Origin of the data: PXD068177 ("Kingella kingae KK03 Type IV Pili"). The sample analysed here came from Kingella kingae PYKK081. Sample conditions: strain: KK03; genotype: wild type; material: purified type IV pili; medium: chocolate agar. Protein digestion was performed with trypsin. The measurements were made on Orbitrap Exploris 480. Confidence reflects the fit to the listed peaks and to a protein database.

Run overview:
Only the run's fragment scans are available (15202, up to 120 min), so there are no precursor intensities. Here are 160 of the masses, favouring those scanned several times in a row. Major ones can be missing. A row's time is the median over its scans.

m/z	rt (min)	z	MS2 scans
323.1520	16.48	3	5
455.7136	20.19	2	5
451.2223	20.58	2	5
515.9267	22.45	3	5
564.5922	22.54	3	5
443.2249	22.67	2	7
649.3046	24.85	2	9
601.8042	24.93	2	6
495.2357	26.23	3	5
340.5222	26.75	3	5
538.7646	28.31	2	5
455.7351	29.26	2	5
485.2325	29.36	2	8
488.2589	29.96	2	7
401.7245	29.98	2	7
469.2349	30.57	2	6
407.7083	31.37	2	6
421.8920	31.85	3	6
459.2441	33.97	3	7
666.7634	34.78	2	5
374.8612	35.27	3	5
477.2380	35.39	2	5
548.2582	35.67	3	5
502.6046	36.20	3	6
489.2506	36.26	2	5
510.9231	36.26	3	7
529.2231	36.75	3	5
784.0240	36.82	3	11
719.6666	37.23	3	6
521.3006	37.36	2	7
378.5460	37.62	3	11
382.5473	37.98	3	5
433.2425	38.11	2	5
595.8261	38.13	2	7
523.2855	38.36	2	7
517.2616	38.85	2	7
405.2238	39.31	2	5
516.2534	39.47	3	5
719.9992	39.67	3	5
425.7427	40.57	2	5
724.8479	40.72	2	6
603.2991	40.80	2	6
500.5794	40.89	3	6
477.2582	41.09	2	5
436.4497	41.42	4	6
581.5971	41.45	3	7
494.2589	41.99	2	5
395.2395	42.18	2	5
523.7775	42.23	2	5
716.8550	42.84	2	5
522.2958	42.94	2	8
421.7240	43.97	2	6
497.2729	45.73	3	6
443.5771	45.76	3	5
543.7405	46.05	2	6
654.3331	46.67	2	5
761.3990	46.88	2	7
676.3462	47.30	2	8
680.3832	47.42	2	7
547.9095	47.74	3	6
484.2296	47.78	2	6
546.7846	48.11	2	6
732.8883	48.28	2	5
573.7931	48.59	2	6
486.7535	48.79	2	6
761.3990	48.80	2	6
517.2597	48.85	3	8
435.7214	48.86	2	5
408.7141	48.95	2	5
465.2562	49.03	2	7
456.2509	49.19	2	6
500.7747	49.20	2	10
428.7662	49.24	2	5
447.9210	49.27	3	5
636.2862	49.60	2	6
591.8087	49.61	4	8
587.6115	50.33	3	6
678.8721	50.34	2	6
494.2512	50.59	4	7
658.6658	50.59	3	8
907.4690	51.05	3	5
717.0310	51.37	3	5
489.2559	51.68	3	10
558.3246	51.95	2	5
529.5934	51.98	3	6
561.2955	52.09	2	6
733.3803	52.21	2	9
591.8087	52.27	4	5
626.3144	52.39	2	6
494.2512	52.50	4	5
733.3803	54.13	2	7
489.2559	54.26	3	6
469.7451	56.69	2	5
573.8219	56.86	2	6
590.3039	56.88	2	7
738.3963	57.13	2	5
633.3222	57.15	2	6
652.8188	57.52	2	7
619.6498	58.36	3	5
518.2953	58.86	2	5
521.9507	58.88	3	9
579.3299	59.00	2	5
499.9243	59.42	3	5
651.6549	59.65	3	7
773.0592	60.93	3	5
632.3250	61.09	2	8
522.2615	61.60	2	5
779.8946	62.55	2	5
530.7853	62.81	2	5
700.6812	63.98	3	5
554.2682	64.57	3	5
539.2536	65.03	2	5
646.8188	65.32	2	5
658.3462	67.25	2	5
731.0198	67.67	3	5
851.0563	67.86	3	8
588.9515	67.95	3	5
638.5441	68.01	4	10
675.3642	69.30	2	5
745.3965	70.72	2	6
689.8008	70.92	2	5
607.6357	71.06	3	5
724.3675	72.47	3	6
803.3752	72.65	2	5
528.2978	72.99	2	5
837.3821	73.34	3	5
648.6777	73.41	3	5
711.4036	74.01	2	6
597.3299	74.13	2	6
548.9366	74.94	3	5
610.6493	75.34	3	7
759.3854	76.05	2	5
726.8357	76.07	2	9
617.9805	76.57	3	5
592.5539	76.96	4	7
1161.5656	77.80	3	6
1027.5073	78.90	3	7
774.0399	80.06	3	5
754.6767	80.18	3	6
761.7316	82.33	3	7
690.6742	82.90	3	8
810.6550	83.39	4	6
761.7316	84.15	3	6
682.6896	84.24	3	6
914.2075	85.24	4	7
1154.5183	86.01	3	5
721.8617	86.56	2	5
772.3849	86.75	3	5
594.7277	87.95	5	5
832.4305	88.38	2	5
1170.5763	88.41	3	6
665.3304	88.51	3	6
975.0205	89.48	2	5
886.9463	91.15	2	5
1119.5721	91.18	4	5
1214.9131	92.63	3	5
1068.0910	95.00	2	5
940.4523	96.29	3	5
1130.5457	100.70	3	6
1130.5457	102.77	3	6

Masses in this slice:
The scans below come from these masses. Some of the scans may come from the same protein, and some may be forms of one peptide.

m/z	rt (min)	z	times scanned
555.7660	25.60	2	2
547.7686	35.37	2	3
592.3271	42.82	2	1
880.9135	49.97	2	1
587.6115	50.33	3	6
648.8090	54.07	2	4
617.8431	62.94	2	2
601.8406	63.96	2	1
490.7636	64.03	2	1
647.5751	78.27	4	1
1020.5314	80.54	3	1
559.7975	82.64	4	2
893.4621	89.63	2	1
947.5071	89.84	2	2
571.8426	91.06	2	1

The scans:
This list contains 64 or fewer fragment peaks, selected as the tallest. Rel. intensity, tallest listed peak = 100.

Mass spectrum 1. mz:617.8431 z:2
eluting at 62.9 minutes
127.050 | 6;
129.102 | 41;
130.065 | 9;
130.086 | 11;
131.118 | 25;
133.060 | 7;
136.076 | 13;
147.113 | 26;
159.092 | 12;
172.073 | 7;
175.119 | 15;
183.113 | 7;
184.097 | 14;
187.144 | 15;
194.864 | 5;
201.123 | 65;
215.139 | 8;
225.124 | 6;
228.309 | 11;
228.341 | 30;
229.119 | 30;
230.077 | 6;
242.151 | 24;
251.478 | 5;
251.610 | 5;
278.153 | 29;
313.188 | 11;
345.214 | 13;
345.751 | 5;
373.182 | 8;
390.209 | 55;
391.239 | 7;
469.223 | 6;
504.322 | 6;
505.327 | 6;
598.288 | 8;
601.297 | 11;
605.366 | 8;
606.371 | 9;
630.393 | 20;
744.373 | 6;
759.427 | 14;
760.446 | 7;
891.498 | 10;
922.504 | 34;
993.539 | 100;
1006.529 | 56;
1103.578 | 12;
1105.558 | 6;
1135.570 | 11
Sequences that fit:
* LQAYEGVVISR (almost certain, 99%)
From: Large ribosomal subunit protein bL19 (rplS, A0AAX2J2X3)
Annotation: 136.076 [immonium Y], 175.119 [y1], 225.124 [b2-NH3], 242.151 [b2], 313.188 [b3], 630.393 [y6], 922.504 [y8], 993.539 [y9], 1103.578 [y10-H2O]

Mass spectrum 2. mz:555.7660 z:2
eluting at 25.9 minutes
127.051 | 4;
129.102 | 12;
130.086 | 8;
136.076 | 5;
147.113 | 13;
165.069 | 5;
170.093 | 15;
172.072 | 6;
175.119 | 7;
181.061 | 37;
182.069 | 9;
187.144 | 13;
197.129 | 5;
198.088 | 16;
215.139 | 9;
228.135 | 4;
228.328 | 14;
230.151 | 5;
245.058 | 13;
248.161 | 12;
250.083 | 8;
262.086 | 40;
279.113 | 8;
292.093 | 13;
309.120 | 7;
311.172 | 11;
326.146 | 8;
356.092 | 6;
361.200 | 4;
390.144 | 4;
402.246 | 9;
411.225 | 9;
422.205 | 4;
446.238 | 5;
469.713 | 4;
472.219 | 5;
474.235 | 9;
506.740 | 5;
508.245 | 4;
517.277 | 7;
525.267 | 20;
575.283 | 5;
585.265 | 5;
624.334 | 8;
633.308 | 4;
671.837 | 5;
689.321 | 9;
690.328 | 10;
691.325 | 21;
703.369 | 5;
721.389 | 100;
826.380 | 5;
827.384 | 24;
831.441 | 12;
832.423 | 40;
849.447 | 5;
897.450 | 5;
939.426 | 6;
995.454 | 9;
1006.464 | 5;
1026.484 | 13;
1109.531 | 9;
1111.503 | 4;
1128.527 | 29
Sequences that fit:
* NM(ox)QPVNYTK (almost certain, 99%)
From: Class B acid phosphatase (aphA, A0AAX2J241)
Annotation: 129.102 [y1-H2O], 130.086 [y1-NH3], 136.076 [immonium Y], 147.113 [y1], 197.129 [PV internal], 198.088 [b2-CH4SO], 230.151 [y2-H2O], 245.058 [b2-NH3], 248.161 [y2], 262.086 [b2], 311.172 [PVN internal], 326.146 [b3-CH4SO], 361.200 [y6^2], 390.144 [b3], 411.225 [y3], 472.219 [M(ox)QPV internal], 474.235 [PVNY internal], 508.245 [y4-NH3], 525.267 [y4], 575.283 [PVNYT internal], 624.334 [y5], 721.389 [y6], 831.441 [y7-H2O], 832.423 [y7-NH3], 849.447 [y7]

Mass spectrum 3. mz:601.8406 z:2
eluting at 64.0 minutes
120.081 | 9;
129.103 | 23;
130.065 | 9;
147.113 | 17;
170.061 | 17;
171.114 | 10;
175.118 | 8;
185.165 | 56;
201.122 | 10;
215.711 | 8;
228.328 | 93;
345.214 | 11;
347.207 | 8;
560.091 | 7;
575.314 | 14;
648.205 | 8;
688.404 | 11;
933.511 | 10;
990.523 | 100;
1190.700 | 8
Sequences that fit:
* VIGSGTILDTAR (almost certain, 99%)
From: L-lactate dehydrogenase (ldhA, A0AAX2J1Q4)
Annotation: 171.114 [IG internal], 175.118 [y1], 185.165 [a2], 347.207 [y3], 575.314 [y5], 688.404 [y6], 933.511 [y9], 990.523 [y10]

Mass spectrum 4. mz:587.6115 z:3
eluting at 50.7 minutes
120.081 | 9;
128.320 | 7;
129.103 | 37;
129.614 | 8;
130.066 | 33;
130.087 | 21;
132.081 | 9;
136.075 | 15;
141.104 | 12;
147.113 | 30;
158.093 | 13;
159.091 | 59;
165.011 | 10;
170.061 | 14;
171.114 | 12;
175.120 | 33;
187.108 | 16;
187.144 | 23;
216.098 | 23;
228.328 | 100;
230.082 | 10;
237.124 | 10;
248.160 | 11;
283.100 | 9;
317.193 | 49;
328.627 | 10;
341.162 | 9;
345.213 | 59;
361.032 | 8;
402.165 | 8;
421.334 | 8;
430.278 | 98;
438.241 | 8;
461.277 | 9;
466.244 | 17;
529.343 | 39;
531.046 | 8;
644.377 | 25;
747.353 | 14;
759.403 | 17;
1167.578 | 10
Sequences that fit:
* SQIHYGDSNDDVLAAR (almost certain, 99%)
From: Class B acid phosphatase (aphA, A0AAX2J241)
Annotation: 136.075 [immonium Y], 158.093 [y1-NH3], 175.120 [y1], 216.098 [b2], 317.193 [y3], 430.278 [y4], 466.244 [b4], 529.343 [y5], 644.377 [y6], 759.403 [y7]

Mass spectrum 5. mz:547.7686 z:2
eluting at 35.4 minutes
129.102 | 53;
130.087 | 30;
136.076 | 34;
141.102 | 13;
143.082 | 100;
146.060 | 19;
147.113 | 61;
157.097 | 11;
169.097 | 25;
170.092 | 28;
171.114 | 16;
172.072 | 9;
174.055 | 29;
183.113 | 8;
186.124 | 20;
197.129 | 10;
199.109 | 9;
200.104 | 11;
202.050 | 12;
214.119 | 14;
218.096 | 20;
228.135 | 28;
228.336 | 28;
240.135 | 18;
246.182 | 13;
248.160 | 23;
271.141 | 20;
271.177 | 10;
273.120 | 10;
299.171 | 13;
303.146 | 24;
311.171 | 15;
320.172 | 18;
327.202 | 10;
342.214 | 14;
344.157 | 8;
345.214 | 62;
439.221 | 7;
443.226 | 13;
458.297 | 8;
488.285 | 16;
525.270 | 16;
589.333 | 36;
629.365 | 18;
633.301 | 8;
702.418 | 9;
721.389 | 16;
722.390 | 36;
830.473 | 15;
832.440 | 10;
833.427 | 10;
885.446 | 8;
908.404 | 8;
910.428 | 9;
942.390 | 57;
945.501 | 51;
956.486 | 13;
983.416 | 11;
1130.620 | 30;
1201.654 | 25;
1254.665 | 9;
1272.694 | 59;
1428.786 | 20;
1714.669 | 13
Relative to scan 2, this peptide measures about 15.99 Da lighter. The peaks in common include scan 2's y1, y2, y4 and y6.
Sequences that fit:
* NMQPVNYTK (highly likely, 90%)
From: Class B acid phosphatase (aphA, A0AAX2J241)
Annotation: 129.102 [y1-H2O], 130.087 [y1-NH3], 136.076 [immonium Y], 147.113 [y1], 218.096 [a2], 248.160 [y2], 525.270 [y4], 721.389 [y6]

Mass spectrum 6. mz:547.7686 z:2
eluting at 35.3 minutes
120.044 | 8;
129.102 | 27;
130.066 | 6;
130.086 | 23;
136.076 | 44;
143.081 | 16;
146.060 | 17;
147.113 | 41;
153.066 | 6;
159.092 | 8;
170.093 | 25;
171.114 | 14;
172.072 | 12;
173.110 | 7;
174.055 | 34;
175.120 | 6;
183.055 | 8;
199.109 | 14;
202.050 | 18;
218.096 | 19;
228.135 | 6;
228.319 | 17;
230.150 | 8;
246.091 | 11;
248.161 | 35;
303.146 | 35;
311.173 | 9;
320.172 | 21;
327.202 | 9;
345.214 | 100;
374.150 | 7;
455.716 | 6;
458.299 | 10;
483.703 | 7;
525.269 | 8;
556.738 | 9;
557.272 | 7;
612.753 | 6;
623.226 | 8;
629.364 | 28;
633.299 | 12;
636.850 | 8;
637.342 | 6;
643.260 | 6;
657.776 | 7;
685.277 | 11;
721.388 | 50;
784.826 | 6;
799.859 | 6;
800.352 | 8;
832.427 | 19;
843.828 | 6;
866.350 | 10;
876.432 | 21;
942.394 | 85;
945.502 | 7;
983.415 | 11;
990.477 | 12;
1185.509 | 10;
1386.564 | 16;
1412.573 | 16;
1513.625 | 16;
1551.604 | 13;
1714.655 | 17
The same precursor as scan 5 and at about the same time. Recurring here: that scan's y1, y2, y4 and y6.
Sequences that fit:
* NMQPVNYTK (almost certain, 98%)
From: Class B acid phosphatase (aphA, A0AAX2J241)
Annotation: 129.102 [y1-H2O], 130.086 [y1-NH3], 136.076 [immonium Y], 147.113 [y1], 218.096 [a2], 230.150 [y2-H2O], 246.091 [b2], 248.161 [y2], 311.173 [PVN internal], 374.150 [b3], 525.269 [y4], 721.388 [y6], 832.427 [y7-NH3]

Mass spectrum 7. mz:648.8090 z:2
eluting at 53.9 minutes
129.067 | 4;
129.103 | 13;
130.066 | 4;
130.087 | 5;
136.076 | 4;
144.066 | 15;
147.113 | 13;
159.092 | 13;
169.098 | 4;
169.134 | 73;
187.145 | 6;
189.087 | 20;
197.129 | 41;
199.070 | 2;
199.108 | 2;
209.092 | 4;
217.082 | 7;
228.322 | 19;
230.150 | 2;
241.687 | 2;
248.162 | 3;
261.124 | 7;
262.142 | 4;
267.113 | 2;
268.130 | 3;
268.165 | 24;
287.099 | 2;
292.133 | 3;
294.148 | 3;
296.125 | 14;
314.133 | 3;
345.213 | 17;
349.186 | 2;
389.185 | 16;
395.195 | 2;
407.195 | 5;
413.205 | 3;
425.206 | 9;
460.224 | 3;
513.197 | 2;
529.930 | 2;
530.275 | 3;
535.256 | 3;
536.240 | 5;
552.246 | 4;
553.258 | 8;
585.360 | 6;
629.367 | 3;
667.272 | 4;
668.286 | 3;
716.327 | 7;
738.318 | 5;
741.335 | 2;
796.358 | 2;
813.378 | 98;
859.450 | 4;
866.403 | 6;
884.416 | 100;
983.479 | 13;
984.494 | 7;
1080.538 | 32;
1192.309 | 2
Sequences that fit:
* DTPVAPYQYDK (almost certain, 99%)
From: Class B acid phosphatase (aphA, A0AAX2J241)
Annotation: 129.103 [y1-H2O], 130.087 [y1-NH3], 136.076 [immonium Y], 147.113 [y1], 169.098 [AP internal], 169.134 [PV-CO internal], 189.087 [a2], 197.129 [PV internal], 199.070 [b2-H2O], 199.108 [TP internal], 217.082 [b2], 261.124 [PY internal], 262.142 [y2], 268.165 [PVA internal], 296.125 [b3-H2O], 314.133 [b3], 389.185 [PYQ internal], 395.195 [b4-H2O], 407.195 [y6^2], 413.205 [b4], 425.206 [y3], 535.256 [y4-H2O], 536.240 [y4-NH3], 552.246 [PYQY internal], 553.258 [y4], 667.272 [PYQYD internal], 716.327 [y5], 796.358 [y6-NH3], 813.378 [y6], 866.403 [y7-H2O], 884.416 [y7], 983.479 [y8], 1080.538 [y9]

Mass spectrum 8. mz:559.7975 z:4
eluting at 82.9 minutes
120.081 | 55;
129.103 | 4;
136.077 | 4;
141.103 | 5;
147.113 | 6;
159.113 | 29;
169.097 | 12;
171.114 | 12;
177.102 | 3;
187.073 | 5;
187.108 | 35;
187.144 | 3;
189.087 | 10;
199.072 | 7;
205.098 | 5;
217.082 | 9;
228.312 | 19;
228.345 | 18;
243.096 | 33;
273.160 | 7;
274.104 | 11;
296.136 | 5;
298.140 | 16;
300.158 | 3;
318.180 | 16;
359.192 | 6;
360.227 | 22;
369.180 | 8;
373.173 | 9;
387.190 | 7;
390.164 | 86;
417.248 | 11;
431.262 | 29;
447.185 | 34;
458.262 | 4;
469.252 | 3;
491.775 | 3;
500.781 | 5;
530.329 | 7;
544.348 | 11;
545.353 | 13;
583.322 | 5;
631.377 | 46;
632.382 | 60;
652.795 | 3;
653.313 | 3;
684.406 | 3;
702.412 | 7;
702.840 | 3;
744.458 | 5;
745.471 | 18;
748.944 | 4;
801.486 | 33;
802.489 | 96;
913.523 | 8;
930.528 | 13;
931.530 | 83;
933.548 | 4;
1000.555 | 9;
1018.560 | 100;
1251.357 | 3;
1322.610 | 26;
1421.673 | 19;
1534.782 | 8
Sequences that fit:
* TGHTNNDPTRLDVLATLLER (highly likely, 90%)
From: Class B acid phosphatase (aphA, A0AAX2J241)
Annotation: 296.136 [b3], 417.248 [y3], 530.329 [y4], 631.377 [y5], 652.795 [b12-H2O^2], 684.406 [y6-H2O], 702.412 [y6], 748.944 [y13^2], 1322.610 [b12], 1421.673 [b13], 1534.782 [b14]
Probable second peptide in the scan: VSEGLSLAGGVK [z=2] - 147.113 [y1], 187.108 [b2], 360.227 [y4], 373.173 [b4], 431.262 [y5], 544.348 [y6], 744.458 [y8], 801.486 [y9], 930.528 [y10]

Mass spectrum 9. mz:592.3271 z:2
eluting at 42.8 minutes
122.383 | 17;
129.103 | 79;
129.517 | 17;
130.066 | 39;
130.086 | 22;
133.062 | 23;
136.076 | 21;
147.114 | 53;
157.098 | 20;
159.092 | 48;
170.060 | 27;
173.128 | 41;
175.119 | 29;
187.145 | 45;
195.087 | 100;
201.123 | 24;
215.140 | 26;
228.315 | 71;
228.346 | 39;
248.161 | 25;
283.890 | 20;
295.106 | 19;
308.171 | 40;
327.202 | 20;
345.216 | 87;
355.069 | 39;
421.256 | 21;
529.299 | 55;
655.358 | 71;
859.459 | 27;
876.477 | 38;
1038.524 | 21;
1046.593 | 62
Sequences that fit:
* HGILYAPSPTK (almost certain, 99%)
From: L-lactate dehydrogenase (ldhA, A0AAX2J1Q4)
Annotation: 129.103 [y1-H2O], 130.086 [y1-NH3], 136.076 [immonium Y], 147.114 [y1], 195.087 [b2], 248.161 [y2], 308.171 [b3], 327.202 [y3-H2O], 345.216 [y3], 421.256 [b4], 529.299 [y5], 655.358 [b6], 859.459 [y8-NH3], 876.477 [y8], 1046.593 [y10]

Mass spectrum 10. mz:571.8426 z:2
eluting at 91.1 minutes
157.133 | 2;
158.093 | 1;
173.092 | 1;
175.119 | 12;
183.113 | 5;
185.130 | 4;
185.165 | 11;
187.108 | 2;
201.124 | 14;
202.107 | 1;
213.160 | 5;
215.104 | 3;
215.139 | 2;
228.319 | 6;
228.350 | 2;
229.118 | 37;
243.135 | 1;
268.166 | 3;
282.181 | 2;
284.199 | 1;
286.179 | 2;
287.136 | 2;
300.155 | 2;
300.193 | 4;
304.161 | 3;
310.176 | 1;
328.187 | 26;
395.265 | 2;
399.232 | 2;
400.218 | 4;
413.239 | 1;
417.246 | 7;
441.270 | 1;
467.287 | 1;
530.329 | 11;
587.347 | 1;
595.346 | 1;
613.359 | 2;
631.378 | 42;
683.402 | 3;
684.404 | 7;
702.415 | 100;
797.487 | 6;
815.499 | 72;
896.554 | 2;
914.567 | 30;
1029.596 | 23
Against scan 8, the neutral mass is about 1093.49 Da lighter. The peaks in common include scan 8's y3, y4, y5 and y6. Shifted by that mass: scan 8's b12 to 229.118 (b2 here), b13 to 328.187 (b3 here).
Sequences that fit:
* LDVLATLLER (almost certain, 99%)
From: Class B acid phosphatase (aphA, A0AAX2J241)
Annotation: 157.133 [LA-CO internal], 158.093 [y1-NH3], 173.092 [AT internal], 175.119 [y1], 185.130 [LA internal], 185.165 [VL-CO internal], 187.108 [DV-CO internal], 201.124 [a2], 213.160 [VL internal], 215.104 [DV internal], 215.139 [TL internal], 229.118 [b2], 243.135 [LE internal], 268.166 [LAT-H2O internal], 284.199 [VLA internal], 286.179 [LAT internal], 287.136 [y2-NH3], 300.193 [a3], 304.161 [y2], 310.176 [b3-H2O], 328.187 [b3], 399.232 [y3-H2O], 400.218 [y3-NH3], 417.246 [y3], 441.270 [b4], 530.329 [y4], 595.346 [b6-H2O], 613.359 [b6], 631.378 [y5], 684.404 [y6-H2O], 702.415 [y6], 797.487 [y7-H2O], 815.499 [y7], 896.554 [y8-H2O], 914.567 [y8], 1029.596 [y9]

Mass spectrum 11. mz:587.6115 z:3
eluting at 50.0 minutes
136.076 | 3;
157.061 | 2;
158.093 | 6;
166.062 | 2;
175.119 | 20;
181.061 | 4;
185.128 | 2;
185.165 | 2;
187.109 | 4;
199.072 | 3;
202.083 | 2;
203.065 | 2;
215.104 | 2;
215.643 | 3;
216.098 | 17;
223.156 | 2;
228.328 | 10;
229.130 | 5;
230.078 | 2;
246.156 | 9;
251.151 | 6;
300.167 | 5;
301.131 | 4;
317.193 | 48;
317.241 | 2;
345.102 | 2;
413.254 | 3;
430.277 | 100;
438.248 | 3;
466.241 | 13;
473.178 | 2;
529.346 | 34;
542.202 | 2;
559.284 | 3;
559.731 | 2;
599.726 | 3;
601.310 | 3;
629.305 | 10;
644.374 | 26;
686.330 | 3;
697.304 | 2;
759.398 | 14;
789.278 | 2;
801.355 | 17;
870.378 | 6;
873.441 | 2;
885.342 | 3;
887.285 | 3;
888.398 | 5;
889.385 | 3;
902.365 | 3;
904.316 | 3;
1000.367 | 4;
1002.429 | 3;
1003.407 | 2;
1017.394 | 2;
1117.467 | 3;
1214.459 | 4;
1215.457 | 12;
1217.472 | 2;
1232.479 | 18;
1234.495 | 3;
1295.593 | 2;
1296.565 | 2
Same precursor as scan 4. Recurring here: scan 4's b2, b4, y1, y3, y4, y5, y6 and y7.
Sequences that fit:
* SQIHYGDSNDDVLAAR (almost certain, 99%)
From: Class B acid phosphatase (aphA, A0AAX2J241)
Annotation: 136.076 [immonium Y], 158.093 [y1-NH3], 175.119 [y1], 185.128 [LA internal], 187.109 [DV-CO internal], 199.072 [b2-NH3], 202.083 [SN internal], 203.065 [DS internal], 215.104 [DV internal], 215.643 [y4^2], 216.098 [b2], 223.156 [IH-CO internal], 229.130 [y2-NH3], 230.078 [ND internal], 246.156 [y2], 251.151 [IH internal], 300.167 [y3-NH3], 301.131 [HY internal], 317.193 [y3], 345.102 [NDD internal], 413.254 [y4-NH3], 430.277 [y4], 438.248 [a4], 466.241 [b4], 473.178 [HYGD internal], 529.346 [y5], 601.310 [a5], 629.305 [b5], 644.374 [y6], 686.330 [b6], 759.398 [y7], 801.355 [b7], 870.378 [b8-H2O], 873.441 [y8], 1002.429 [b9], 1117.467 [b10], 1214.459 [b11-H2O], 1215.457 [b11-NH3], 1232.479 [b11], 1295.593 [y12]

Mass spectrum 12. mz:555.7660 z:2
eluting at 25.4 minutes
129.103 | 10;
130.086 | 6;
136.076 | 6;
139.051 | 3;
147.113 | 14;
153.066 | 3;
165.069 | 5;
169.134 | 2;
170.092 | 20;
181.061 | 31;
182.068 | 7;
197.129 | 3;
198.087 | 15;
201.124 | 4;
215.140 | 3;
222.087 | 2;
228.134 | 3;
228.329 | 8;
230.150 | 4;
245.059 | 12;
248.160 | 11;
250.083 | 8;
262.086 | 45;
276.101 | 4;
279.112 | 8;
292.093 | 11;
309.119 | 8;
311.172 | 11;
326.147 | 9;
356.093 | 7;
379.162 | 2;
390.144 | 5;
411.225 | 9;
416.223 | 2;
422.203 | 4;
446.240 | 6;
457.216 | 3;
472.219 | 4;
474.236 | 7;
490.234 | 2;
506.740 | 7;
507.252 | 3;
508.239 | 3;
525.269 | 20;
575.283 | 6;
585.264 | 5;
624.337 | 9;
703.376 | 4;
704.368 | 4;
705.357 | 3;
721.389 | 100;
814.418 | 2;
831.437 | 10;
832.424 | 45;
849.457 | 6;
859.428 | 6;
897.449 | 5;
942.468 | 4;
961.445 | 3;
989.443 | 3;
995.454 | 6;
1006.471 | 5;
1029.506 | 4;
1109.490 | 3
The same precursor as scan 2. Recurring here: scan 2's b3, y1, y2, y3, y4, y5, y6 and y7.
Sequences that fit:
* NM(ox)QPVNYTK (almost certain, 99%)
From: Class B acid phosphatase (aphA, A0AAX2J241)
Annotation: 129.103 [y1-H2O], 130.086 [y1-NH3], 136.076 [immonium Y], 147.113 [y1], 169.134 [PV-CO internal], 197.129 [PV internal], 198.087 [b2-CH4SO], 230.150 [y2-H2O], 245.059 [b2-NH3], 248.160 [y2], 262.086 [b2], 276.101 [M(ox)Q internal], 311.172 [PVN internal], 326.147 [b3-CH4SO], 379.162 [NYT internal], 390.144 [b3], 411.225 [y3], 416.223 [y7-H2O^2], 474.236 [PVNY internal], 490.234 [y8-NH3^2], 508.239 [y4-NH3], 525.269 [y4], 575.283 [PVNYT internal], 624.337 [y5], 703.376 [y6-H2O], 704.368 [y6-NH3], 721.389 [y6], 831.437 [y7-H2O], 832.424 [y7-NH3], 849.457 [y7]

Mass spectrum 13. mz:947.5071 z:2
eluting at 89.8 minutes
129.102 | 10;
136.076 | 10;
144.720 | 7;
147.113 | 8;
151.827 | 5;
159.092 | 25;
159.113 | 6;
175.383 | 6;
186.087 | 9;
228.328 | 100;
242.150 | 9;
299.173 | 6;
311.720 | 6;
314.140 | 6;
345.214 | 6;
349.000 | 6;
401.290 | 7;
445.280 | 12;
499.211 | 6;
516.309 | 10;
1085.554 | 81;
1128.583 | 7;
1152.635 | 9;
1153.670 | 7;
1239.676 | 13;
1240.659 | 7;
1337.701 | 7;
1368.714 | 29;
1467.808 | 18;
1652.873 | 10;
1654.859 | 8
Sequences that fit:
* LQGQVESFDQYVVLLR (highly likely, 90%)
From: RNA-binding protein Hfq (hfq, A0AAX2J6X5)
Annotation: 136.076 [immonium Y], 242.150 [b2], 299.173 [b3], 401.290 [y3], 1152.635 [y9], 1239.676 [y10], 1368.714 [y11], 1467.808 [y12], 1652.873 [y14]

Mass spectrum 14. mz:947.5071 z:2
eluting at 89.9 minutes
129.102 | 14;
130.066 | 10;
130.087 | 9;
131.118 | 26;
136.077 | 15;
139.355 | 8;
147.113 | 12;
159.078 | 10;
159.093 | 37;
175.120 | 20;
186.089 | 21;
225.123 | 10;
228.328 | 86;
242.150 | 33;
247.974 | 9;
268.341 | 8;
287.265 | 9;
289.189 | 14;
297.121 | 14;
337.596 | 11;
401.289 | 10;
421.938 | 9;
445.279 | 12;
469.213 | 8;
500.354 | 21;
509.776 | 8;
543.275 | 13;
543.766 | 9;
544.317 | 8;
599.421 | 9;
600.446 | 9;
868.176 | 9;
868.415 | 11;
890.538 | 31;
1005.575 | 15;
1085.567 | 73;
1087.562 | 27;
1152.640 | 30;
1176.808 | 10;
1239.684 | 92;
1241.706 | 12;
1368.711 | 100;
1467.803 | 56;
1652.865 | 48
The same precursor as scan 13 and at about the same time. The peaks in common include that scan's b2, y3, y9, y10, y11, y12 and y14.
Sequences that fit:
* LQGQVESFDQYVVLLR (almost certain, 99%)
From: RNA-binding protein Hfq (hfq, A0AAX2J6X5)
Annotation: 136.077 [immonium Y], 175.120 [y1], 186.089 [QG internal], 225.123 [b2-NH3], 242.150 [b2], 401.289 [y3], 500.354 [y4], 599.421 [y5], 890.538 [y7], 1005.575 [y8], 1152.640 [y9], 1239.684 [y10], 1368.711 [y11], 1467.803 [y12], 1652.865 [y14]

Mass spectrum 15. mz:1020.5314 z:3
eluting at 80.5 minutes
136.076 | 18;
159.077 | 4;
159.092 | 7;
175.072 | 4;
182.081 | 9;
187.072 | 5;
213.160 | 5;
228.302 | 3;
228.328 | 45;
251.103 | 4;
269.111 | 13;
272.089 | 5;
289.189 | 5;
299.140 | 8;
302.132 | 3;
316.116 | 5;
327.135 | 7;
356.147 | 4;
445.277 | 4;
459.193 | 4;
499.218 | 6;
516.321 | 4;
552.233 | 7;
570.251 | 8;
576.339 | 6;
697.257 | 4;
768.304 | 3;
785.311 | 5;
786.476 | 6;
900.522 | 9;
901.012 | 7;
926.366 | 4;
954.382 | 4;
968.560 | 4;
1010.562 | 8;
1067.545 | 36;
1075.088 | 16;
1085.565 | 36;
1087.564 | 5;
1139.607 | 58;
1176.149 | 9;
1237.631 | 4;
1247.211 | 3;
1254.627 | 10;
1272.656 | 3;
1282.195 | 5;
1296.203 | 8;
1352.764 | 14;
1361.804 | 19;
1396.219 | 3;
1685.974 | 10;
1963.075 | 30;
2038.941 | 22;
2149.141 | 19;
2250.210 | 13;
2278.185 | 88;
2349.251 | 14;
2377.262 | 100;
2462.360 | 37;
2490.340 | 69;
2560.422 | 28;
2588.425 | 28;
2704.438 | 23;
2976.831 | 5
Sequences that fit:
* VIRPQVSTNRPLPINGGYGEEVLVDSSY (almost certain, 99%)
From: Class B acid phosphatase (aphA, A0AAX2J241)
Annotation: 136.076 [immonium Y], 159.077 [GE-CO internal], 175.072 [SS internal], 182.081 [y1], 187.072 [GE internal], 213.160 [b2], 251.103 [y2-H2O], 269.111 [y2], 302.132 [VDS internal], 316.116 [GEE internal], 356.147 [y3], 552.233 [y5-H2O], 570.251 [y5], 576.339 [b10^2], 786.476 [b14^2], 900.522 [b17^2], 1010.562 [b19^2], 1075.088 [b20^2], 1139.607 [b21^2], 1361.804 [b12], 1396.219 [b26^2], 1685.974 [b15], 1963.075 [b18], 2149.141 [b20], 2250.210 [a21], 2278.185 [b21], 2377.262 [b22], 2462.360 [a23], 2490.340 [b23], 2704.438 [b25]

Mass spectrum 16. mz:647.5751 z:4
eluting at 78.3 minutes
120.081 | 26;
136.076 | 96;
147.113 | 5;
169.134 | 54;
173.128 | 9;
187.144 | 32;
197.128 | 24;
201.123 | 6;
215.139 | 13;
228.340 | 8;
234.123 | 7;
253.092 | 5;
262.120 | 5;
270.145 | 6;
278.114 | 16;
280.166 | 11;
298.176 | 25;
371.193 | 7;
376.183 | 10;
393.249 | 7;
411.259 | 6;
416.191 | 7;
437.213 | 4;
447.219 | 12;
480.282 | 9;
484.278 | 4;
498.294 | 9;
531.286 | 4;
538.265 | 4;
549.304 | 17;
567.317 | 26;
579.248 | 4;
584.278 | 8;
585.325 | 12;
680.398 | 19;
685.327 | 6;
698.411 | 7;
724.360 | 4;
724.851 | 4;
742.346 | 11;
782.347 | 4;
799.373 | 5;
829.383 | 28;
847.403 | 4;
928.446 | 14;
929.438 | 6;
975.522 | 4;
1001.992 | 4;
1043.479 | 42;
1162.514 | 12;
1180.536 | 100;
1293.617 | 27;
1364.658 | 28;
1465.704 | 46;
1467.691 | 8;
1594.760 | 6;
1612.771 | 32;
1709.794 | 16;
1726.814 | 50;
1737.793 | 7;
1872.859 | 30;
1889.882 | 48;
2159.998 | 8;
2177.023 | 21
Sequences that fit:
* FM(ox)YEYSINYGQAPLTLLVGYTK (about even, 60%)
From: Vitamin D-binding protein (GC, Q3MHN5, Bos taurus), a common contaminant, if the peptide is right
Annotation: 120.081 [immonium F], 136.076 [immonium Y], 147.113 [y1], 549.304 [y5-H2O], 567.317 [y5], 680.398 [y6], 1889.882 [b16-H2O], 2159.998 [b19-NH3], 2177.023 [b19]

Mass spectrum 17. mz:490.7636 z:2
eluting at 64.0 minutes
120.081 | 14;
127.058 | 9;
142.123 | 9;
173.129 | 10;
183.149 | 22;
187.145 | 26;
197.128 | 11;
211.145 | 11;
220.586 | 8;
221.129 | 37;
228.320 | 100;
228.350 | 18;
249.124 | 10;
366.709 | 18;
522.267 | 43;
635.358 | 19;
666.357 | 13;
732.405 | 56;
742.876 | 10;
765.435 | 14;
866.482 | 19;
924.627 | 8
Sequences that fit:
* TFPLYSPR (highly likely, 90%)
From: Large ribosomal subunit protein bL19 (rplS, A0AAX2J2X3)
Annotation: 120.081 [immonium F], 183.149 [PL-CO internal], 211.145 [PL internal], 221.129 [a2], 249.124 [b2], 366.709 [y6^2], 522.267 [y4], 635.358 [y5], 732.405 [y6]

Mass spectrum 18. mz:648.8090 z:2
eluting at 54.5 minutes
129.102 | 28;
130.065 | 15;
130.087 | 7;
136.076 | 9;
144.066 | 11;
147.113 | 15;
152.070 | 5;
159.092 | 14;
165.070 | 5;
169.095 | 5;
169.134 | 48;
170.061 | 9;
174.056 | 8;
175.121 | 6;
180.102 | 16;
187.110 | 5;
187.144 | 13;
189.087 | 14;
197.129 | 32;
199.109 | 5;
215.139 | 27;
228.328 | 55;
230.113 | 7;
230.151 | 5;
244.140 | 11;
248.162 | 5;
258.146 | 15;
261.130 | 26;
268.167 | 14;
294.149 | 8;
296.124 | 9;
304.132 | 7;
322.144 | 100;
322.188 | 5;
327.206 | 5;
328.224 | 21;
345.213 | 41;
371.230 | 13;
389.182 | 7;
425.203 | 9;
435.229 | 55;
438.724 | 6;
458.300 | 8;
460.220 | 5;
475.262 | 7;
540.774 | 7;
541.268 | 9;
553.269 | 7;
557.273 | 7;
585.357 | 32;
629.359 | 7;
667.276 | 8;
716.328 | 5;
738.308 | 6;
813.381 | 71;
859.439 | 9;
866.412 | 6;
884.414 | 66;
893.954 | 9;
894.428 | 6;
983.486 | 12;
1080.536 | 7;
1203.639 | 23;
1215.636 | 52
The same precursor as scan 7. Shared peaks include that scan's y1, y3, y4, y5, y6, y7, y8 and y9.
Sequences that fit:
* DTPVAPYQYDK (almost certain, 99%)
From: Class B acid phosphatase (aphA, A0AAX2J241)
Annotation: 129.102 [y1-H2O], 130.087 [y1-NH3], 136.076 [immonium Y], 147.113 [y1], 189.087 [a2], 268.167 [PVA internal], 296.124 [b3-H2O], 389.182 [PYQ internal], 425.203 [y3], 460.220 [APYQ internal], 540.774 [y9^2], 553.269 [y4], 667.276 [PYQYD internal], 716.328 [y5], 813.381 [y6], 866.412 [y7-H2O], 884.414 [y7], 983.486 [y8], 1080.536 [y9]

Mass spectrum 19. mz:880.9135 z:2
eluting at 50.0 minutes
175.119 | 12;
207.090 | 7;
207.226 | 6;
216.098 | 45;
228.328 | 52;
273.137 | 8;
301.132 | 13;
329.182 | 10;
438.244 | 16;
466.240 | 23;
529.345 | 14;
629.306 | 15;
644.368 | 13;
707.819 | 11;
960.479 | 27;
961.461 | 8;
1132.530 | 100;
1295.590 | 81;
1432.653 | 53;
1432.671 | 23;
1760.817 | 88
The same neutral mass as scan 4, at another charge. Shared peaks include that scan's b2, b4, y1, y5 and y6.
Sequences that fit:
* SQIHYGDSNDDVLAAR (almost certain, 99%)
From: Class B acid phosphatase (aphA, A0AAX2J241)
Annotation: 175.119 [y1], 216.098 [b2], 273.137 [HY-CO internal], 301.132 [HY internal], 329.182 [b3], 438.244 [a4], 466.240 [b4], 529.345 [y5], 629.306 [b5], 644.368 [y6], 707.819 [y13-H2O^2], 960.479 [y9], 1132.530 [y11], 1295.590 [y12], 1432.653 [y13], 1760.817 [p]

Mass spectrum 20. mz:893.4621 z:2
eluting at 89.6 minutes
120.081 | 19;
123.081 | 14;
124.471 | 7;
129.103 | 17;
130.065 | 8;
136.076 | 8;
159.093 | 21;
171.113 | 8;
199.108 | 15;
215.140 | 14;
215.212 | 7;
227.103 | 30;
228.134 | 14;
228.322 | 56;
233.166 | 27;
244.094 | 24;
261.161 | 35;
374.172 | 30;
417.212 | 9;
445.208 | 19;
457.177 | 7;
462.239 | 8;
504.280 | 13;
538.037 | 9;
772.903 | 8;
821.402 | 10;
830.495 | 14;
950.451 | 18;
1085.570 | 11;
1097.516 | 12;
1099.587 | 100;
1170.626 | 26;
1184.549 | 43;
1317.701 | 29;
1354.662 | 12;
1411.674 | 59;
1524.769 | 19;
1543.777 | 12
Sequences that fit:
* EIPEFAPGDTVVVWAR (highly likely, 90%)
From: Large ribosomal subunit protein bL19 (rplS, A0AAX2J2X3)
Annotation: 120.081 [immonium F], 159.093 [immonium W], 215.140 [a2], 374.172 [PEF internal], 445.208 [PEFA internal], 830.495 [y7], 1099.587 [y10], 1170.626 [y11], 1317.701 [y12], 1354.662 [b13], 1543.777 [y14]

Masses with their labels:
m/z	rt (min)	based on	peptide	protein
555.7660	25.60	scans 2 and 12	NM(ox)QPVNYTK	aphA
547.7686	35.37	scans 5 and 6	NMQPVNYTK	aphA
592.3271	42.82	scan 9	HGILYAPSPTK	ldhA
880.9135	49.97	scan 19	SQIHYGDSNDDVLAAR	aphA
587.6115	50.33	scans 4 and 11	SQIHYGDSNDDVLAAR	aphA
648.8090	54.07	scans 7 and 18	DTPVAPYQYDK	aphA
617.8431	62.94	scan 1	LQAYEGVVISR	rplS
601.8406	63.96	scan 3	VIGSGTILDTAR	ldhA
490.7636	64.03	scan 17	TFPLYSPR	rplS
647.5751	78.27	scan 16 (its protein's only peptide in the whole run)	FM(ox)YEYSINYGQAPLTLLVGYTK (uncertain)	GC of Bos taurus, a contaminant, if the peptide is right (rests on one peptide)
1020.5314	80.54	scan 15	VIRPQVSTNRPLPINGGYGEEVLVDSSY	aphA
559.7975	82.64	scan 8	TGHTNNDPTRLDVLATLLER	aphA
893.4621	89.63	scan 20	EIPEFAPGDTVVVWAR	rplS
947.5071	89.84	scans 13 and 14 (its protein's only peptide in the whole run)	LQGQVESFDQYVVLLR	hfq (rests on one peptide)
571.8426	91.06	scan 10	LDVLATLLER	aphA

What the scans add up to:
- Scans 1, 17 and 20: 3 peptides of Large ribosomal subunit protein bL19 (rplS, A0AAX2J2X3). These scans cover residues 18-33, 42-52 and 75-82 of its 122 residues.
- Scans 2, 4, 5, 6, 7, 8, 10, 11, 12, 15, 18 and 19: 6 peptides of Class B acid phosphatase (aphA, A0AAX2J241). These scans cover residues 139-158, 164-183, 192-207 and 216-243 of its 243 residues.
- Scans 3 and 9: 2 peptides of L-lactate dehydrogenase (ldhA, A0AAX2J1Q4). These scans cover residues 53-63 and 144-155 of its 318 residues.